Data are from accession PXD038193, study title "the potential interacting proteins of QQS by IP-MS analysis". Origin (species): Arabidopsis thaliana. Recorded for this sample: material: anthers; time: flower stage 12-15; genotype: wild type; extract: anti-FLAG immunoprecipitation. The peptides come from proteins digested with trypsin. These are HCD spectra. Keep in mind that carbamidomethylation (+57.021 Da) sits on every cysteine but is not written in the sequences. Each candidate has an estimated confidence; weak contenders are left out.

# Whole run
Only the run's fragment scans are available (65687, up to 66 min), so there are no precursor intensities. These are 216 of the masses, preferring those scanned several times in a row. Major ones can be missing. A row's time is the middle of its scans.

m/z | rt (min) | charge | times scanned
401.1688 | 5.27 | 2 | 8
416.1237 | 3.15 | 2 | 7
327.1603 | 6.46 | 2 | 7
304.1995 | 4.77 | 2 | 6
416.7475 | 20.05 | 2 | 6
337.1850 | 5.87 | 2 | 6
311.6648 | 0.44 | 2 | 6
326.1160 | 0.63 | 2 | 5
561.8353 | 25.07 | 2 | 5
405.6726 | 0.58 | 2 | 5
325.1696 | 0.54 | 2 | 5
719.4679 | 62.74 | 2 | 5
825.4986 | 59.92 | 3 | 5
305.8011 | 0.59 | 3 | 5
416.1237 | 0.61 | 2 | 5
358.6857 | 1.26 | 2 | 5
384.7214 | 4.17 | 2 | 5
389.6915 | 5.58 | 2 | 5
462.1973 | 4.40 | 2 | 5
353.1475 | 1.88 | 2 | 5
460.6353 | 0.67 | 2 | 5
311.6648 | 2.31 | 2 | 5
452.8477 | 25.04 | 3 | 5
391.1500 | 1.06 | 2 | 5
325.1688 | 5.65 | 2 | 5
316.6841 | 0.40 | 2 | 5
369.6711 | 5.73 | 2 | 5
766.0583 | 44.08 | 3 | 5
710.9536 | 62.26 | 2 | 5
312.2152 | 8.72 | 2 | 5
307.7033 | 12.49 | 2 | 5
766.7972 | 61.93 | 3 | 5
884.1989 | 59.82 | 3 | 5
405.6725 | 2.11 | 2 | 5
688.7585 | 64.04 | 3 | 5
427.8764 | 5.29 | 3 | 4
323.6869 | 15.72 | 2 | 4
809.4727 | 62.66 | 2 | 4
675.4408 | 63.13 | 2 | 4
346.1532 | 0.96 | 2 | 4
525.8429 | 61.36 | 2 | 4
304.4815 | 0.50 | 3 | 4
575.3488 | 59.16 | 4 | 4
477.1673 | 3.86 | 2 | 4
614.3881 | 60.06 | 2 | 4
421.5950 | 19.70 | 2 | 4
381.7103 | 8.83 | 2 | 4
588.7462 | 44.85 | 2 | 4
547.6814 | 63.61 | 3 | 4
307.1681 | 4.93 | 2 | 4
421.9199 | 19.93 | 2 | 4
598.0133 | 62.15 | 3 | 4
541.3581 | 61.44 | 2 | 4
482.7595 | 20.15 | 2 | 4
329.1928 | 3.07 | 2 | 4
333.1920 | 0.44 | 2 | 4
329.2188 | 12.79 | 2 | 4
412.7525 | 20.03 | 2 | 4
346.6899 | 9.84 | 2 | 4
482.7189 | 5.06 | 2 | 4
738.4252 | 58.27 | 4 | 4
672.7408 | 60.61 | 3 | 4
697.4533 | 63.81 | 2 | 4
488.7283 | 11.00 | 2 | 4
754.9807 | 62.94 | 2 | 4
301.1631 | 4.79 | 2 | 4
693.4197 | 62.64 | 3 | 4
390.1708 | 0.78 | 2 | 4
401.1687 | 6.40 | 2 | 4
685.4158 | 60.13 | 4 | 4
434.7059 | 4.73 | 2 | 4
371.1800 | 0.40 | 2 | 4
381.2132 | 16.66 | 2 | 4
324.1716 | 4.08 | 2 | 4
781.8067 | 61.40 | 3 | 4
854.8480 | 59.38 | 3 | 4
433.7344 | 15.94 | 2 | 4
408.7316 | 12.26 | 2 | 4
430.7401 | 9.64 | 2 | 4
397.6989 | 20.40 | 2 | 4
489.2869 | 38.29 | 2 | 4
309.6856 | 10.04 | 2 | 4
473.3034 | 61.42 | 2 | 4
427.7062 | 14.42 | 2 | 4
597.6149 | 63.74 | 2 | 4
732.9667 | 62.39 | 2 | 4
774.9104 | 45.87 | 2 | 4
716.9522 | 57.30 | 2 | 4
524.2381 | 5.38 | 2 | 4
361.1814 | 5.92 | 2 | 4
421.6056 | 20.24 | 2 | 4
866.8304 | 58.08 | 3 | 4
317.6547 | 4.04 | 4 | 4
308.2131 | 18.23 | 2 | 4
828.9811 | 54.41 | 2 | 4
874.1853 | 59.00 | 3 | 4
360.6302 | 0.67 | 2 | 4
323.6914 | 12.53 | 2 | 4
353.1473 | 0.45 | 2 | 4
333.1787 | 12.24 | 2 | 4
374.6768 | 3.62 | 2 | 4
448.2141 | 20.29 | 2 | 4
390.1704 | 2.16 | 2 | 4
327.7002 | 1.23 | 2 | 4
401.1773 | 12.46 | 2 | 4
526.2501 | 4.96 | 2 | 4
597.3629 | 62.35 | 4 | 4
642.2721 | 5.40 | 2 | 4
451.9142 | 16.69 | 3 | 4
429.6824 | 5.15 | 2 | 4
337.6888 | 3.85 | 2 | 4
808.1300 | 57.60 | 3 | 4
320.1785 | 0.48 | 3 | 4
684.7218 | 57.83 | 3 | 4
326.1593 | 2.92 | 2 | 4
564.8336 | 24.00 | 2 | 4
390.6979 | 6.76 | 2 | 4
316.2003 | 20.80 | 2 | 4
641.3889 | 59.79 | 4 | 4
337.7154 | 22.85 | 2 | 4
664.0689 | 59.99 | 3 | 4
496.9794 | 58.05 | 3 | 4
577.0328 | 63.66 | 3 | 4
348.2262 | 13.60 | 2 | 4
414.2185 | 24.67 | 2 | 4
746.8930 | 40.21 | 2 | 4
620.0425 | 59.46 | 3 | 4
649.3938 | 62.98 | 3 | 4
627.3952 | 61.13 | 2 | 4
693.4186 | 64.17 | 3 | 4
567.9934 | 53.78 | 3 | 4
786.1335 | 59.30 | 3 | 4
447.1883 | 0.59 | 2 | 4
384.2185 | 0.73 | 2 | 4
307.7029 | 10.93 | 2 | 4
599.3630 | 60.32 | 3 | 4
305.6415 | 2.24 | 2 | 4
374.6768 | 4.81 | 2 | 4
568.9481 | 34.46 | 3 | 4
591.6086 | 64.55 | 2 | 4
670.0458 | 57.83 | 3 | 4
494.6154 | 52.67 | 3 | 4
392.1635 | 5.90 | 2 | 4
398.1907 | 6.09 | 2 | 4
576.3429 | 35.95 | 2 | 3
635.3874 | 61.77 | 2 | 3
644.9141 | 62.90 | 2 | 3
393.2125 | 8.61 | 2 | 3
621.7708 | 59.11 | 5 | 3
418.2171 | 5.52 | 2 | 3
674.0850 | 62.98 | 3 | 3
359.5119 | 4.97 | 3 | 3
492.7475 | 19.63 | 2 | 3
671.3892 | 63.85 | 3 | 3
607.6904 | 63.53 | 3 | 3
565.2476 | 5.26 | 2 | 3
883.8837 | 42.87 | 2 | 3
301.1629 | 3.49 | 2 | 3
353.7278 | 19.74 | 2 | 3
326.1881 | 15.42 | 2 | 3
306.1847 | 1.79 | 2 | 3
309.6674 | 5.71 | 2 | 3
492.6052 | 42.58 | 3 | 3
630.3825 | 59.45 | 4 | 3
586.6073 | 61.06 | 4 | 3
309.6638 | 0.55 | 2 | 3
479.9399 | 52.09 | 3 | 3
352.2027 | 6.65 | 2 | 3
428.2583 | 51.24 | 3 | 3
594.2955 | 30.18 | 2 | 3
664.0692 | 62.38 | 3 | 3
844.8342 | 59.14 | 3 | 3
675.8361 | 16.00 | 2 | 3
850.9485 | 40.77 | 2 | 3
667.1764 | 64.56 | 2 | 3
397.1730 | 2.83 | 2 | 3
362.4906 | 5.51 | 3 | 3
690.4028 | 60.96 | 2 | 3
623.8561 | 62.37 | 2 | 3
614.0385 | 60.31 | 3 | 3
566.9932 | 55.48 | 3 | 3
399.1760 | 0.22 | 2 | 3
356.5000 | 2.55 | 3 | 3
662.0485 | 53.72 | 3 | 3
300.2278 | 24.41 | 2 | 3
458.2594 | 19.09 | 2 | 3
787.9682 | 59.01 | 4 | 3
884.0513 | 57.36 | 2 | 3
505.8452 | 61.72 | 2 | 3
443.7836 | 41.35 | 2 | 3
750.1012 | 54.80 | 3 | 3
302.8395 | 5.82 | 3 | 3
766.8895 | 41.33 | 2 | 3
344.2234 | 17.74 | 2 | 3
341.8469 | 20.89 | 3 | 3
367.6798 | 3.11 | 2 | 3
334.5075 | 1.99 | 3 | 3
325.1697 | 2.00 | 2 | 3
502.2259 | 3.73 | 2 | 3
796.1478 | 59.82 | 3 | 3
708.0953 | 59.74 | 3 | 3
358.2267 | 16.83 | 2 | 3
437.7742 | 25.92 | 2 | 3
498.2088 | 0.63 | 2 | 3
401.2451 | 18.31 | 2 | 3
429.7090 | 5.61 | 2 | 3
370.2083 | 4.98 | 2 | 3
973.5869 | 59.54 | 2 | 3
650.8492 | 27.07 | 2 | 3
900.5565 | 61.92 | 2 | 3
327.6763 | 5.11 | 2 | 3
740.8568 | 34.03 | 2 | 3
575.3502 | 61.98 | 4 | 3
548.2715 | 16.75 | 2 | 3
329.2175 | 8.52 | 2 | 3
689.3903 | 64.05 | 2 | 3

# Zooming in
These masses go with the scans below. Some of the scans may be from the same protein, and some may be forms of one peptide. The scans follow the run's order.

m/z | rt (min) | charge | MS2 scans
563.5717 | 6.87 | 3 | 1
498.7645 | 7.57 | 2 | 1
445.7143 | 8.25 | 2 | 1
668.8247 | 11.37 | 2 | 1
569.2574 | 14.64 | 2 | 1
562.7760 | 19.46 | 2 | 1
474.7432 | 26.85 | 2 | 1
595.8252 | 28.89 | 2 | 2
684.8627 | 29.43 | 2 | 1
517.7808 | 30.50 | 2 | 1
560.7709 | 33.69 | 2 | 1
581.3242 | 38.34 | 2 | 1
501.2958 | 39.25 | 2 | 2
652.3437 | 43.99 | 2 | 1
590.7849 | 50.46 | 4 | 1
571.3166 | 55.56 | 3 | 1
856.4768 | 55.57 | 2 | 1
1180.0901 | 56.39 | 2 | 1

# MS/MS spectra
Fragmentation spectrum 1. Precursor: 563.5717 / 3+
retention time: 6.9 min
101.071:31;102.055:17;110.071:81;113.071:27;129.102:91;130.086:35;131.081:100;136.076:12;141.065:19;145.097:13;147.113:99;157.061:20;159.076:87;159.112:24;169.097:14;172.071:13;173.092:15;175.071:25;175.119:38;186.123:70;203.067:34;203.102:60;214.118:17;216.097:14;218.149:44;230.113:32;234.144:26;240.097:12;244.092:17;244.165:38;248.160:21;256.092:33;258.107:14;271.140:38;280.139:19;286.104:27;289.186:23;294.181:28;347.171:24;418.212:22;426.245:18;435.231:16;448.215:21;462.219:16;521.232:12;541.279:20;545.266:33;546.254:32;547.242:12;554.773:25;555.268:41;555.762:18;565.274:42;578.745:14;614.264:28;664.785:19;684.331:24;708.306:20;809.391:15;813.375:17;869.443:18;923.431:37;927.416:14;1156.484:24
Fragment ions: 147.113 [y1 +K]; 218.149 [y2 +A]; 289.186 [y3 +A]; 145.097 [y3(2+)]; 426.245 [y4 +H]; 684.331 [y6 +EE]; 813.375 [y7 +E]; 927.416 [y8 +N]; 521.232 [y9(2+) +N]; 1156.484 [y10 +D]; 578.745 [y10(2+)]; 614.264 [y11(2+) +A]; 664.785 [y12(2+) +T]; 708.306 [y13(2+) +S]; 159.076 [b2 +AS]; 129.102 [y1-H2O]; 130.086 [y1-NH3]; 141.065 [b2-H2O]; 256.092 [b3-H2O]; 131.081 [a2]; 280.139 [int HAA]; 102.055 [immonium E]; 110.071 [immonium H]
Call: ASDSTADNNEEEHAAK
ID confidence: 99%
From: TSK-associating protein 1 (TSA1, F4ICX9)

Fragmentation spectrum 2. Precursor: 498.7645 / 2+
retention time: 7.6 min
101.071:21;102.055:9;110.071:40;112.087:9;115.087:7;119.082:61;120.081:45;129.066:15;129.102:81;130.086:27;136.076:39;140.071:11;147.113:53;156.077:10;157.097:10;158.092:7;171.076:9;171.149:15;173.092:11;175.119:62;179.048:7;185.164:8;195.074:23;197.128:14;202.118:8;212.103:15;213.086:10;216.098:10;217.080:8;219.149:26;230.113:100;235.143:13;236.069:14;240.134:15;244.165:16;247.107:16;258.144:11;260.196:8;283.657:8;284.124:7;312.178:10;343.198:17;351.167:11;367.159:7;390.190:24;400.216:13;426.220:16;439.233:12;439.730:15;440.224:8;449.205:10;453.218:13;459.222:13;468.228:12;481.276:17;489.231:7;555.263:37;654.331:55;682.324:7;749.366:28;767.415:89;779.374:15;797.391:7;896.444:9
Fragment ions: 175.119 [y1 +R]; 312.178 [y2 +H]; 426.220 [y3 +N]; 555.263 [y4 +E]; 654.331 [y5 +V]; 767.415 [y6 +L]; 230.113 [b2 +TQ]; 343.198 [b3 +L]; 158.092 [y1-NH3]; 439.233 [y7-H2O(2+)]; 439.730 [y7-NH3(2+)]; 212.103 [b2-H2O]; 213.086 [b2-NH3]; 202.118 [a2]; 101.071 [immonium Q]; 102.055 [immonium E]; 110.071 [immonium H]; 112.087 [immonium R-NH3]
Call: TQLVENHR
ID confidence: 99%
From: TSK-associating protein 1 (TSA1, F4ICX9)

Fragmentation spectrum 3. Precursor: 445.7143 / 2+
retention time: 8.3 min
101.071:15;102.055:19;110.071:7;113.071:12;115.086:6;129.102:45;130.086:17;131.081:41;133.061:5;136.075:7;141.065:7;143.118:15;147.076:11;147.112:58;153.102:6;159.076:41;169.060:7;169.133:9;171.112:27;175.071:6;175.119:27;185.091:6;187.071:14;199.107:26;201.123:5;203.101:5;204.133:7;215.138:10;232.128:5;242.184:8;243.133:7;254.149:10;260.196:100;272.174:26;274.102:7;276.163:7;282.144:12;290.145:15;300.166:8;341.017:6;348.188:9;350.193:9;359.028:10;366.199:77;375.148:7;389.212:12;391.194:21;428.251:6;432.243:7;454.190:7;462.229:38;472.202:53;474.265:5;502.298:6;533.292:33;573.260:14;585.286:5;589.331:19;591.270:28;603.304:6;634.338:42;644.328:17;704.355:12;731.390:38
Fragment ions: 175.119 [y1 +R]; 391.194 [y3 +SE]; 462.229 [y4 +A]; 591.270 [y5 +E]; 704.355 [y6 +L]; 187.071 [b2 +EG]; 573.260 [y5-H2O]; 169.060 [b2-H2O]; 282.144 [b3-H2O]; 102.055 [a1]; 159.076 [a2]
Call: EGLEASER
ID confidence: 99%
From: TSK-associating protein 1 (TSA1, F4ICX9)

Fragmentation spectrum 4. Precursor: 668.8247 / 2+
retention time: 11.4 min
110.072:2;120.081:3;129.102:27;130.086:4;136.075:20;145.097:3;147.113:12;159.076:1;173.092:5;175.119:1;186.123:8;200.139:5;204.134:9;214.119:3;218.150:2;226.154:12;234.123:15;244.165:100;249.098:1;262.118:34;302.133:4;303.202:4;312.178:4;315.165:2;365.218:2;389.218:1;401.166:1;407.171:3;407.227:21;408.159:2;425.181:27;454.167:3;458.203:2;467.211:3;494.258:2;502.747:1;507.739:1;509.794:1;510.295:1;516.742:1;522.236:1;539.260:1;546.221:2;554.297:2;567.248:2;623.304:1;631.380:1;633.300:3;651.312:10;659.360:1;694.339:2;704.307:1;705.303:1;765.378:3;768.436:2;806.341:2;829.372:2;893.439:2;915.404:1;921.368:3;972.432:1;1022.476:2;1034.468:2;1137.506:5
Fragment ions: 147.113 [y1 +K]; 218.150 [y2 +A]; 365.218 [y3 +F]; 494.258 [y4 +E]; 623.304 [y5 +E]; 694.339 [y6 +A]; 765.378 [y7 +A]; 893.439 [y8 +Q]; 1022.476 [y9 +E]; 1137.506 [y10 +D]; 633.300 [y11(2+) +K]; 200.139 [b2 +AK]; 315.165 [b3 +D]; 972.432 [b9]; 129.102 [y1-H2O]; 130.086 [y1-NH3]; 120.081 [immonium F]
Call: AKDEQAAEEFAK
ID confidence: 90%
From: TSK-associating protein 1 (TSA1, F4ICX9)

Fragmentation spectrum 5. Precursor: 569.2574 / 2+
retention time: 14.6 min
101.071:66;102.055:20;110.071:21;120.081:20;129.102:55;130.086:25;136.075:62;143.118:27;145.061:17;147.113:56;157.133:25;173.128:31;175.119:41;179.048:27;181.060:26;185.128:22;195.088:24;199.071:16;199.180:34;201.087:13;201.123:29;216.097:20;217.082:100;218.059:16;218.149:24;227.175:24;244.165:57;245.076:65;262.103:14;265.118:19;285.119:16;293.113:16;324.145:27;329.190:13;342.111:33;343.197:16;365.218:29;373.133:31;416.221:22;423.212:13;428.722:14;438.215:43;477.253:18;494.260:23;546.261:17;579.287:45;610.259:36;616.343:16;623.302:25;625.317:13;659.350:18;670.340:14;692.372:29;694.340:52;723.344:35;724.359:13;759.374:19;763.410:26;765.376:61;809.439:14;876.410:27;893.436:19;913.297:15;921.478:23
Compared with scan 4, the neutral mass is about 199.13 Da lighter. Shared peaks include that scan's y1, y2, y3, y4, y5, y6, y7 and y8.
Fragment ions: 147.113 [y1 +K]; 218.149 [y2 +A]; 365.218 [y3 +F]; 494.260 [y4 +E]; 623.302 [y5 +E]; 694.340 [y6 +A]; 765.376 [y7 +A]; 893.436 [y8 +Q]; 245.076 [b2 +DE]; 373.133 [b3 +Q]; 129.102 [y1-H2O]; 130.086 [y1-NH3]; 201.123 [y2-NH3]; 876.410 [y8-NH3]; 438.215 [y8-H2O(2+)]; 217.082 [a2]; 101.071 [immonium Q]; 102.055 [immonium E]; 120.081 [immonium F]
Call: DEQAAEEFAK
ID confidence: 99%
From: TSK-associating protein 1 (TSA1, F4ICX9)

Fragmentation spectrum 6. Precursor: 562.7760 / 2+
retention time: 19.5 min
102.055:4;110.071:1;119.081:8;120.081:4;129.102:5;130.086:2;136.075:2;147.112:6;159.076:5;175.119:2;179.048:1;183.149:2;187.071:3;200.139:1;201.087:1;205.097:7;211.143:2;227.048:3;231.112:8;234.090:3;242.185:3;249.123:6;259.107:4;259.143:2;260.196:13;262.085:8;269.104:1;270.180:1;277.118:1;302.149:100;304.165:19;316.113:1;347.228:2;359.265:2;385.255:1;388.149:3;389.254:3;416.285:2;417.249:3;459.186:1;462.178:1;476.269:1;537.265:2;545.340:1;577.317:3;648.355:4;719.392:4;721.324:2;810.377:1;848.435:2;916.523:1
Fragment ions: 147.112 [y1 +K]; 260.196 [y2 +L]; 347.228 [y3 +S]; 476.269 [y4 +E]; 577.317 [y5 +T]; 648.355 [y6 +A]; 719.392 [y7 +A]; 848.435 [y8 +E]; 277.118 [b2 +EF]; 129.102 [y1-H2O]; 130.086 [y1-NH3]; 242.185 [y2-H2O]; 259.107 [b2-H2O]; 388.149 [b3-H2O]; 459.186 [b4-H2O]; 102.055 [a1]; 249.123 [a2]; 120.081 [immonium F]
Call: EFEAATESLK
ID confidence: 99%
From: TSK-associating protein 1 (TSA1, F4ICX9)

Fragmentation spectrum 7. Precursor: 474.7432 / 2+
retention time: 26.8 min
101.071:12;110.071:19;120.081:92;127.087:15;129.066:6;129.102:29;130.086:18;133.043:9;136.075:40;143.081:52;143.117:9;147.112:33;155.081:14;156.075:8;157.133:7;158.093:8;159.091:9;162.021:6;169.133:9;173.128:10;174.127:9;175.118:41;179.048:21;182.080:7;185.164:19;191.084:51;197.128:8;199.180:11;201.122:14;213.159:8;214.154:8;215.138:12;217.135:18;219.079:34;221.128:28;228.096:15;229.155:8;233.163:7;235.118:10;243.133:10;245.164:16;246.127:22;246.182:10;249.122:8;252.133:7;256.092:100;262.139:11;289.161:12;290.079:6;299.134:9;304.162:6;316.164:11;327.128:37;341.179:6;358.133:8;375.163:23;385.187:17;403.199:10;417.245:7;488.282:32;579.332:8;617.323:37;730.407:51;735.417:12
Fragment ions: 175.118 [y1 +R]; 304.162 [y2 +E]; 417.245 [y3 +I]; 488.282 [y4 +A]; 617.323 [y5 +E]; 730.407 [y6 +L]; 219.079 [b2 +SM]; 158.093 [y1-NH3]; 191.084 [a2]
Call: SMLEAIER
ID confidence: 99%
From: TSK-associating protein 1 (TSA1, F4ICX9) (or a close relative)

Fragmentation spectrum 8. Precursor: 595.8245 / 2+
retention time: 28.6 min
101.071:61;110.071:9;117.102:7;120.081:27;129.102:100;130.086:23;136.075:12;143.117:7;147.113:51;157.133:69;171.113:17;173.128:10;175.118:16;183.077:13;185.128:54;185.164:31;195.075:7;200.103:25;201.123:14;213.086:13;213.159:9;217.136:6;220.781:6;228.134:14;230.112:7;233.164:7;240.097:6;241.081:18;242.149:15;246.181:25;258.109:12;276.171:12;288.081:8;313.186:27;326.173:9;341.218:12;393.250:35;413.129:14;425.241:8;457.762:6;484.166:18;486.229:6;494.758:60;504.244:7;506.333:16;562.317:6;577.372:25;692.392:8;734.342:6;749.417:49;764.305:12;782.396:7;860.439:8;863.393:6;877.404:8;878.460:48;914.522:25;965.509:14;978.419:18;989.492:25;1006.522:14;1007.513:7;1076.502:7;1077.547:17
Fragment ions: 147.113 [y1 +K]; 246.181 [y2 +V]; 393.250 [y3 +F]; 506.333 [y4 +L]; 577.372 [y5 +A]; 692.392 [y6 +D]; 749.417 [y7 +G]; 878.460 [y8 +E]; 1006.522 [y9 +Q]; 1077.547 [y10 +A]; 185.128 [b2 +LA]; 313.186 [b3 +Q]; 129.102 [y1-H2O]; 130.086 [y1-NH3]; 989.492 [y9-NH3]; 494.758 [y9-H2O(2+)]; 157.133 [a2]; 200.103 [int AQ]; 230.112 [int QE-CO]; 240.097 [int QE-H2O]; 258.109 [int QE]; 101.071 [immonium Q]; 120.081 [immonium F]
Call: LAQEGDALFVK
ID confidence: 99%
From: TSK-associating protein 1 (TSA1, F4ICX9)

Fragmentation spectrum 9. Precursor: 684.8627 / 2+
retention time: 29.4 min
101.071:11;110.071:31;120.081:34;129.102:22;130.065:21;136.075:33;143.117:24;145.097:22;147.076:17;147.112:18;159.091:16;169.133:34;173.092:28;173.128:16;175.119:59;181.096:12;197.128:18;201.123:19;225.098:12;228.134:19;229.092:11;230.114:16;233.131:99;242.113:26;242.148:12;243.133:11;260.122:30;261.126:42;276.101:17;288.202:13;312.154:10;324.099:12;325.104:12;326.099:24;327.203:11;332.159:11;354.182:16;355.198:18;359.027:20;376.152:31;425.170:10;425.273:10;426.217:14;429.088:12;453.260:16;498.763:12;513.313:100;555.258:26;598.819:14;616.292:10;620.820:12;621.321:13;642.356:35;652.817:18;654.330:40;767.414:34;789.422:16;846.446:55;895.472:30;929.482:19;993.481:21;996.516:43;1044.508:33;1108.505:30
Compared with scan 2, the neutral mass is about 372.20 Da heavier. Recurring here: scan 2's y1, y3, y4, y5 and y6.
Fragment ions: 175.119 [y1 +R]; 426.217 [y3 +NH]; 555.258 [y4 +E]; 654.330 [y5 +V]; 767.414 [y6 +L]; 895.472 [y7 +Q]; 996.516 [y8 +T]; 498.763 [y8(2+)]; 598.819 [y10(2+) +SL]; 173.092 [b2 +TA]; 260.122 [b3 +S]; 242.113 [b3-H2O]; 355.198 [b4-H2O]; 145.097 [a2]; 101.071 [immonium Q]; 110.071 [immonium H]
Call: TASLTQLVENHR
ID confidence: 99%
From: TSK-associating protein 1 (TSA1, F4ICX9)

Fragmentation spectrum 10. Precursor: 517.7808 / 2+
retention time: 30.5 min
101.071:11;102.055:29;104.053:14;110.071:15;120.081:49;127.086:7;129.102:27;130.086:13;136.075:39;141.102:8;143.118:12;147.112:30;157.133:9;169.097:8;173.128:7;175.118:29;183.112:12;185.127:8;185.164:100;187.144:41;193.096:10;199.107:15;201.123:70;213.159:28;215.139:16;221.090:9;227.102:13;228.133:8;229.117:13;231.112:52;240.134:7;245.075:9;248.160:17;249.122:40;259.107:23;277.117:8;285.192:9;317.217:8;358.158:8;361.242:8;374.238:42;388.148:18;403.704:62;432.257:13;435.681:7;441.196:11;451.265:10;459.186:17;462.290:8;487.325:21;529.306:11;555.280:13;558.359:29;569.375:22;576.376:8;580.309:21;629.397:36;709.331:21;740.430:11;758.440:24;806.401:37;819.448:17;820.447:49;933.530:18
Fragment ions: 147.112 [y1 +K]; 317.217 [y3 +GL]; 374.238 [y4 +G]; 487.325 [y5 +I]; 558.359 [y6 +A]; 629.397 [y7 +A]; 758.440 [y8 +E]; 277.117 [b2 +EF]; 129.102 [y1-H2O]; 130.086 [y1-NH3]; 740.430 [y8-H2O]; 259.107 [b2-H2O]; 388.148 [b3-H2O]; 459.186 [b4-H2O]; 102.055 [a1]; 249.122 [a2]; 228.133 [int IGG]; 120.081 [immonium F]
Call: EFEAAIGGLK
ID confidence: 99%
From: TSK-associating protein 1 (TSA1, F4ICX9)

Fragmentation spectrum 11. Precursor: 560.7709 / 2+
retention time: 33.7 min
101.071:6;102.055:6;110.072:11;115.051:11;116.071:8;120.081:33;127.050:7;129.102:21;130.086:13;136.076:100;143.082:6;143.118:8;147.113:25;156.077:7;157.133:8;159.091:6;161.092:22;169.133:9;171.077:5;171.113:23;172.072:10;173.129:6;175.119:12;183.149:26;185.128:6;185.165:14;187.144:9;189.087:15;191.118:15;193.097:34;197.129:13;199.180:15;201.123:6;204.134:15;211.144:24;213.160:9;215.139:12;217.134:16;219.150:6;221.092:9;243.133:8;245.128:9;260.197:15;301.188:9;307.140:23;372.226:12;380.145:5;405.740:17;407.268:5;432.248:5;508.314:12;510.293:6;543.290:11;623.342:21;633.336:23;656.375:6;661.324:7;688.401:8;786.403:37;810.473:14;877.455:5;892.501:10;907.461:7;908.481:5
Fragment ions: 147.113 [y1 +K]; 260.197 [y2 +L]; 407.268 [y3 +F]; 508.314 [y4 +T]; 623.342 [y5 +D]; 786.403 [y6 +Y]; 115.051 [b2 +GG]; 172.072 [b3 +G]; 129.102 [y1-H2O]; 130.086 [y1-NH3]; 380.145 [int YDT]; 120.081 [immonium F]; 136.076 [immonium Y]
Call: GGGYYDTFLK
ID confidence: 99%
From: 5-formyltetrahydrofolate cyclo-ligase, mitochondrial (5FCL, Q8L539)

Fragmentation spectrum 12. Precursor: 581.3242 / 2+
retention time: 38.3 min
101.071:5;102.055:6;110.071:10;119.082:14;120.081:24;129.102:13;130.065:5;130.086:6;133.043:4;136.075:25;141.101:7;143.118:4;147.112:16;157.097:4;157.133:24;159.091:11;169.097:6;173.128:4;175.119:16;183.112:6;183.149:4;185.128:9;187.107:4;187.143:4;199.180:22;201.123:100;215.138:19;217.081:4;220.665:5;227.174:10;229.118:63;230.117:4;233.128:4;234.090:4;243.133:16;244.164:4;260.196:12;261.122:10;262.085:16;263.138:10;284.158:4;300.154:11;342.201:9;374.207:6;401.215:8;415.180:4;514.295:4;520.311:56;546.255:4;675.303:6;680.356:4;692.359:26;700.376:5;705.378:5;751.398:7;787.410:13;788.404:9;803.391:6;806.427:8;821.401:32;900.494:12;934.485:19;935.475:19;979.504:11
Fragment ions: 175.119 [y1 +R]; 705.378 [y5]; 806.427 [y6 +T]; 935.475 [y7 +E]; 227.174 [b2 +IL]; 751.398 [b6]; 199.180 [a2]; 102.055 [immonium E]; 110.071 [immonium H]; 120.081 [immonium F]
Call: ILETFFVHR
ID confidence: 90%
From: Very-long-chain enoyl-CoA reductase (ECR, Q9M2U2)

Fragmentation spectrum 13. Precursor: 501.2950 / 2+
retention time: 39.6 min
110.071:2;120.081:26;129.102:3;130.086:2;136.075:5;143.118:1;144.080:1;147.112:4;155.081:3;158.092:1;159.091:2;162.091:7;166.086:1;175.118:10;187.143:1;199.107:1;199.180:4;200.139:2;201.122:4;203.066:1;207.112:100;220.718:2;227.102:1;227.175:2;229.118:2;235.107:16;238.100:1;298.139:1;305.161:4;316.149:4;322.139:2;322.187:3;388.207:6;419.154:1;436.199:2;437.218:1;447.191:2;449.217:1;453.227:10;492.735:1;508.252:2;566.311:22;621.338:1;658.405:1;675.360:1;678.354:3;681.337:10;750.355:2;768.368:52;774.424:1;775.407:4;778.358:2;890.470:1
Fragment ions: 175.118 [y1 +R]; 437.218 [y3 +FD]; 508.252 [y4 +A]; 621.338 [y5 +L]; 678.354 [y6 +G]; 775.407 [y7 +P]; 388.207 [y7(2+)]; 227.175 [b2 +IL]; 158.092 [y1-NH3]; 199.180 [a2]; 120.081 [immonium F]
Call: ILPGLAFDR
ID confidence: 90%
From: 5-formyltetrahydrofolate cyclo-ligase, mitochondrial (5FCL, Q8L539)

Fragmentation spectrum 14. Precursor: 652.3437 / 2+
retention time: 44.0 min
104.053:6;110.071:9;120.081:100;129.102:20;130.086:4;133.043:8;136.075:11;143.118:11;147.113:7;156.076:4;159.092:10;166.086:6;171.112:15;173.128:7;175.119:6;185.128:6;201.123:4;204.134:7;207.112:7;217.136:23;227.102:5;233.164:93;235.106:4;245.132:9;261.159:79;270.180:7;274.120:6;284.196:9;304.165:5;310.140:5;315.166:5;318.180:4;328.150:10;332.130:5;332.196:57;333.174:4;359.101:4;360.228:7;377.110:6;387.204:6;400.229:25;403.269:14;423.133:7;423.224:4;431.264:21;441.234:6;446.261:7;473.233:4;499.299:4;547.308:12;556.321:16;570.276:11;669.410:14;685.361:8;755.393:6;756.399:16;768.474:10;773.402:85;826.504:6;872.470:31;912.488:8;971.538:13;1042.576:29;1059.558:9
Fragment ions: 175.119 [y1 +R]; 400.229 [y3 +PQ]; 685.361 [y6 +GID]; 756.399 [y7 +A]; 912.488 [y9 +GV]; 1059.558 [y10 +F]; 245.132 [b2 +MI]; 217.136 [a2]; 304.165 [int FGV]; 318.180 [int IFG]; 104.053 [immonium M]; 120.081 [immonium F]
Call: MIFGVAGIDPQR
ID confidence: 99%
From: ABC transporter I family member 20 (ABCI20, Q9LZ98)

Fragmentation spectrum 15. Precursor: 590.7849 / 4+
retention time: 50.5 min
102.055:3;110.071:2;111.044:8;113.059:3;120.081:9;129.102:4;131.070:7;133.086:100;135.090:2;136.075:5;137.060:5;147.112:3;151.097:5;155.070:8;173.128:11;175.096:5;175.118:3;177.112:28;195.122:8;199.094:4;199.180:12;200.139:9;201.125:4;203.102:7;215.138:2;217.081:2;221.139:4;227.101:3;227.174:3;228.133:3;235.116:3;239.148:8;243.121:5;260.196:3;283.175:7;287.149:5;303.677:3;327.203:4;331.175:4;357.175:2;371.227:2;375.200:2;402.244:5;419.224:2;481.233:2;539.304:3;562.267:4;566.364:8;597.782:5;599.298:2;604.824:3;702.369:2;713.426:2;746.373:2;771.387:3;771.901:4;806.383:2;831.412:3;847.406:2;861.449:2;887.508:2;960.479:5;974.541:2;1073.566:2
Fragment ions: 175.118 [y1 +R]; 402.244 [y4 +GAV]; 539.304 [y5 +H]; 702.369 [y6 +Y]; 831.412 [y7 +E]; 562.267 [y9(2+) +YE]; 597.782 [y10(2+) +A]; 861.449 [b8-H2O]; 102.055 [a1]; 215.138 [a2]; 110.071 [immonium H]; 136.075 [immonium Y]
Call: ELSHLLADASEAYEEYHGAVR
ID confidence: 90%
From: TSK-associating protein 1 (TSA1, F4ICX9)

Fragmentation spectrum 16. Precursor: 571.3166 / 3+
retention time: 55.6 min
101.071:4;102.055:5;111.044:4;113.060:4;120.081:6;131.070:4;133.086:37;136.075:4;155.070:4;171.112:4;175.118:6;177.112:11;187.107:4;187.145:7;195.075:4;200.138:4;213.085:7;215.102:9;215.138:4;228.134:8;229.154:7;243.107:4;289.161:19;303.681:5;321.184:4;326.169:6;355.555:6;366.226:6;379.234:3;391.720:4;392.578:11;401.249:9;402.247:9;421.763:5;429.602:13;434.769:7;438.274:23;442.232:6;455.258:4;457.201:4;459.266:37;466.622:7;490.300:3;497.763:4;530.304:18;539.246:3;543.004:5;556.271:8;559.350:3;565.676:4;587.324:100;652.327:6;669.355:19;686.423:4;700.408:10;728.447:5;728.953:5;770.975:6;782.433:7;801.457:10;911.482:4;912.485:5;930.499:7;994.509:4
Fragment ions: 175.118 [y1 +R]; 289.161 [y3 +GG]; 402.247 [y4 +L]; 459.266 [y5 +G]; 530.304 [y6 +A]; 587.324 [y7 +G]; 700.408 [y8 +L]; 801.457 [y9 +T]; 930.499 [y10 +E]; 215.102 [b2 +VD]; 442.232 [b4 +VQ]; 556.271 [b5 +N]; 669.355 [b6 +I]; 782.433 [b7 +I]; 911.482 [b8 +E]; 912.485 [y10-H2O]; 539.246 [b5-NH3]; 652.327 [b6-NH3]; 187.107 [a2]; 171.112 [int LG]; 187.145 [int TL-CO]; 200.138 [int VQ-CO]; 215.138 [int TL]; 228.134 [int VQ]; 243.107 [int QN]; 455.258 [int VQNI]; 457.201 [int DVQN]; 101.071 [immonium Q]; 102.055 [immonium E]
Call: VDVQNIIETLGAGLGGR
ID confidence: 99%
From: Probable galactinol--sucrose galactosyltransferase 2 (RFS2, Q94A08)

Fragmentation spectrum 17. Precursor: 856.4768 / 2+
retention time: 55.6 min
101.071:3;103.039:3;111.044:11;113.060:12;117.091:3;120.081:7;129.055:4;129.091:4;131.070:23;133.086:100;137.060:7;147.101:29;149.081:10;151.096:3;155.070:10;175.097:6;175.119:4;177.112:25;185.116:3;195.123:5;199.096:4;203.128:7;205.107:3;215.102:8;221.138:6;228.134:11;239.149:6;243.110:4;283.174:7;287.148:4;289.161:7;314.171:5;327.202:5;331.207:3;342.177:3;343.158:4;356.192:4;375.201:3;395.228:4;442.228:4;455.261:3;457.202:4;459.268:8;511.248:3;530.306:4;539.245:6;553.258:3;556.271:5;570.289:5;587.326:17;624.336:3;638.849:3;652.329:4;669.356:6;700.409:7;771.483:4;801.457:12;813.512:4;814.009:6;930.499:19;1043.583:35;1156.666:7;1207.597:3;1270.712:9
Same neutral mass as scan 16, at another charge and at about the same time. Recurring here: that scan's y1, y3, y5, y6, y7, y8, y9 and y10.
Fragment ions: 175.119 [y1 +R]; 289.161 [y3 +GG]; 459.268 [y5 +GL]; 530.306 [y6 +A]; 587.326 [y7 +G]; 700.409 [y8 +L]; 801.457 [y9 +T]; 930.499 [y10 +E]; 1043.583 [y11 +I]; 1156.666 [y12 +I]; 1270.712 [y13 +N]; 215.102 [b2 +VD]; 314.171 [b3 +V]; 442.228 [b4 +Q]; 556.271 [b5 +N]; 669.356 [b6 +I]; 539.245 [b5-NH3]; 652.329 [b6-NH3]; 228.134 [int GLG]; 342.177 [int VQN]; 343.158 [int DVQ]; 356.192 [int QNI]; 455.261 [int VQNI]; 457.202 [int DVQN]; 101.071 [immonium Q]
Call: VDVQNIIETLGAGLGGR
ID confidence: 90%
From: Probable galactinol--sucrose galactosyltransferase 2 (RFS2, Q94A08)

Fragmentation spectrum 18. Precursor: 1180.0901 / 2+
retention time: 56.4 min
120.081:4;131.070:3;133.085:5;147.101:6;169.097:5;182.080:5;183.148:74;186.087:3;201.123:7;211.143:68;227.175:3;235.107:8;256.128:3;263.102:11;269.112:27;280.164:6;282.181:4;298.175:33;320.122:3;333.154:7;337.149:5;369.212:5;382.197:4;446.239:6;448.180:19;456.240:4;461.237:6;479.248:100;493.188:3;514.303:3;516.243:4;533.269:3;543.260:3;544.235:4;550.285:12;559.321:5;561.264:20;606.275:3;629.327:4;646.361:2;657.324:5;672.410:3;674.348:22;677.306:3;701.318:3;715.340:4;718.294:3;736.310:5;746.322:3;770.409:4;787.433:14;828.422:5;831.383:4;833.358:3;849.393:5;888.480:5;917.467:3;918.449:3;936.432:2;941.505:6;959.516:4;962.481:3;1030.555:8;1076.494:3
Fragment ions: 182.080 [y1 +Y]; 269.112 [y2 +S]; 382.197 [y3 +I]; 479.248 [y4 +P]; 550.285 [y5 +A]; 263.102 [b2 +DF]; 320.122 [b3 +G]; 448.180 [b4 +Q]; 561.264 [b5 +I]; 674.348 [b6 +L]; 787.433 [b7 +I]; 888.480 [b8 +T]; 959.516 [b9 +A]; 1030.555 [b10 +A]; 461.237 [y4-H2O]; 544.235 [b5-NH3]; 657.324 [b6-NH3]; 770.409 [b7-NH3]; 941.505 [b9-H2O]; 235.107 [a2]; 533.269 [a5]; 169.097 [int AP]; 183.148 [int PI-CO]; 186.087 [int GQ]; 201.123 [int LS]; 211.143 [int PI]; 227.175 [int IL]; 256.128 [int SAP]; 280.164 [int PIS-H2O]; 282.181 [int API]; 298.175 [int PIS]; 333.154 [int FGQ]; 369.212 [int SAPI]; 446.239 [int FGQI]; 493.188 [int SFEE]; 120.081 [immonium F]
Call: DFGQILITAASFEELSSAPISY
ID confidence: 99%
From: TSK-associating protein 1 (TSA1, F4ICX9)

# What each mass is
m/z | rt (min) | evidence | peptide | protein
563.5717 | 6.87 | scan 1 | ASDSTADNNEEEHAAK | TSA1
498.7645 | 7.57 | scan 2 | TQLVENHR | TSA1
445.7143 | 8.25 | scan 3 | EGLEASER | TSA1
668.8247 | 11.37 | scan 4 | AKDEQAAEEFAK | TSA1
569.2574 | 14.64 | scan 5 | DEQAAEEFAK | TSA1
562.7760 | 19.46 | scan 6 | EFEAATESLK | TSA1
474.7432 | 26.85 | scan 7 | SMLEAIER | TSA1 (or a close relative)
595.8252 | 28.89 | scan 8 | LAQEGDALFVK | TSA1
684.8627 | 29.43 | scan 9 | TASLTQLVENHR | TSA1
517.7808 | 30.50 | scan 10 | EFEAAIGGLK | TSA1
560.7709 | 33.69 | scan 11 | GGGYYDTFLK | 5FCL
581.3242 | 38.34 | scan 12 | ILETFFVHR | ECR
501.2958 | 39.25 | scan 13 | ILPGLAFDR | 5FCL
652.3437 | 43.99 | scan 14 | MIFGVAGIDPQR | ABCI20
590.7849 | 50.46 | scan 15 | ELSHLLADASEAYEEYHGAVR | TSA1
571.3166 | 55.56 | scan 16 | VDVQNIIETLGAGLGGR | RFS2
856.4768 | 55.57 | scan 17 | VDVQNIIETLGAGLGGR | RFS2
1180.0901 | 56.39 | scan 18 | DFGQILITAASFEELSSAPISY | TSA1

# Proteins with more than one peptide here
- Scans 1, 2, 3, 4, 5, 6, 7, 8, 9, 10, 15 and 18: 12 peptides of TSK-associating protein 1 (TSA1, F4ICX9). These scans cover residues 221-228, 281-296, 307-316, 421-430, 533-544, 598-619, 632-639, 671-681, 709-729 and 731-742 of its 759 residues. 1 of the peptides could also come from a close relative.
- Scans 11 and 13: 2 peptides of 5-formyltetrahydrofolate cyclo-ligase, mitochondrial (5FCL, Q8L539). These scans cover residues 192-200 and 208-217 of its 277 residues.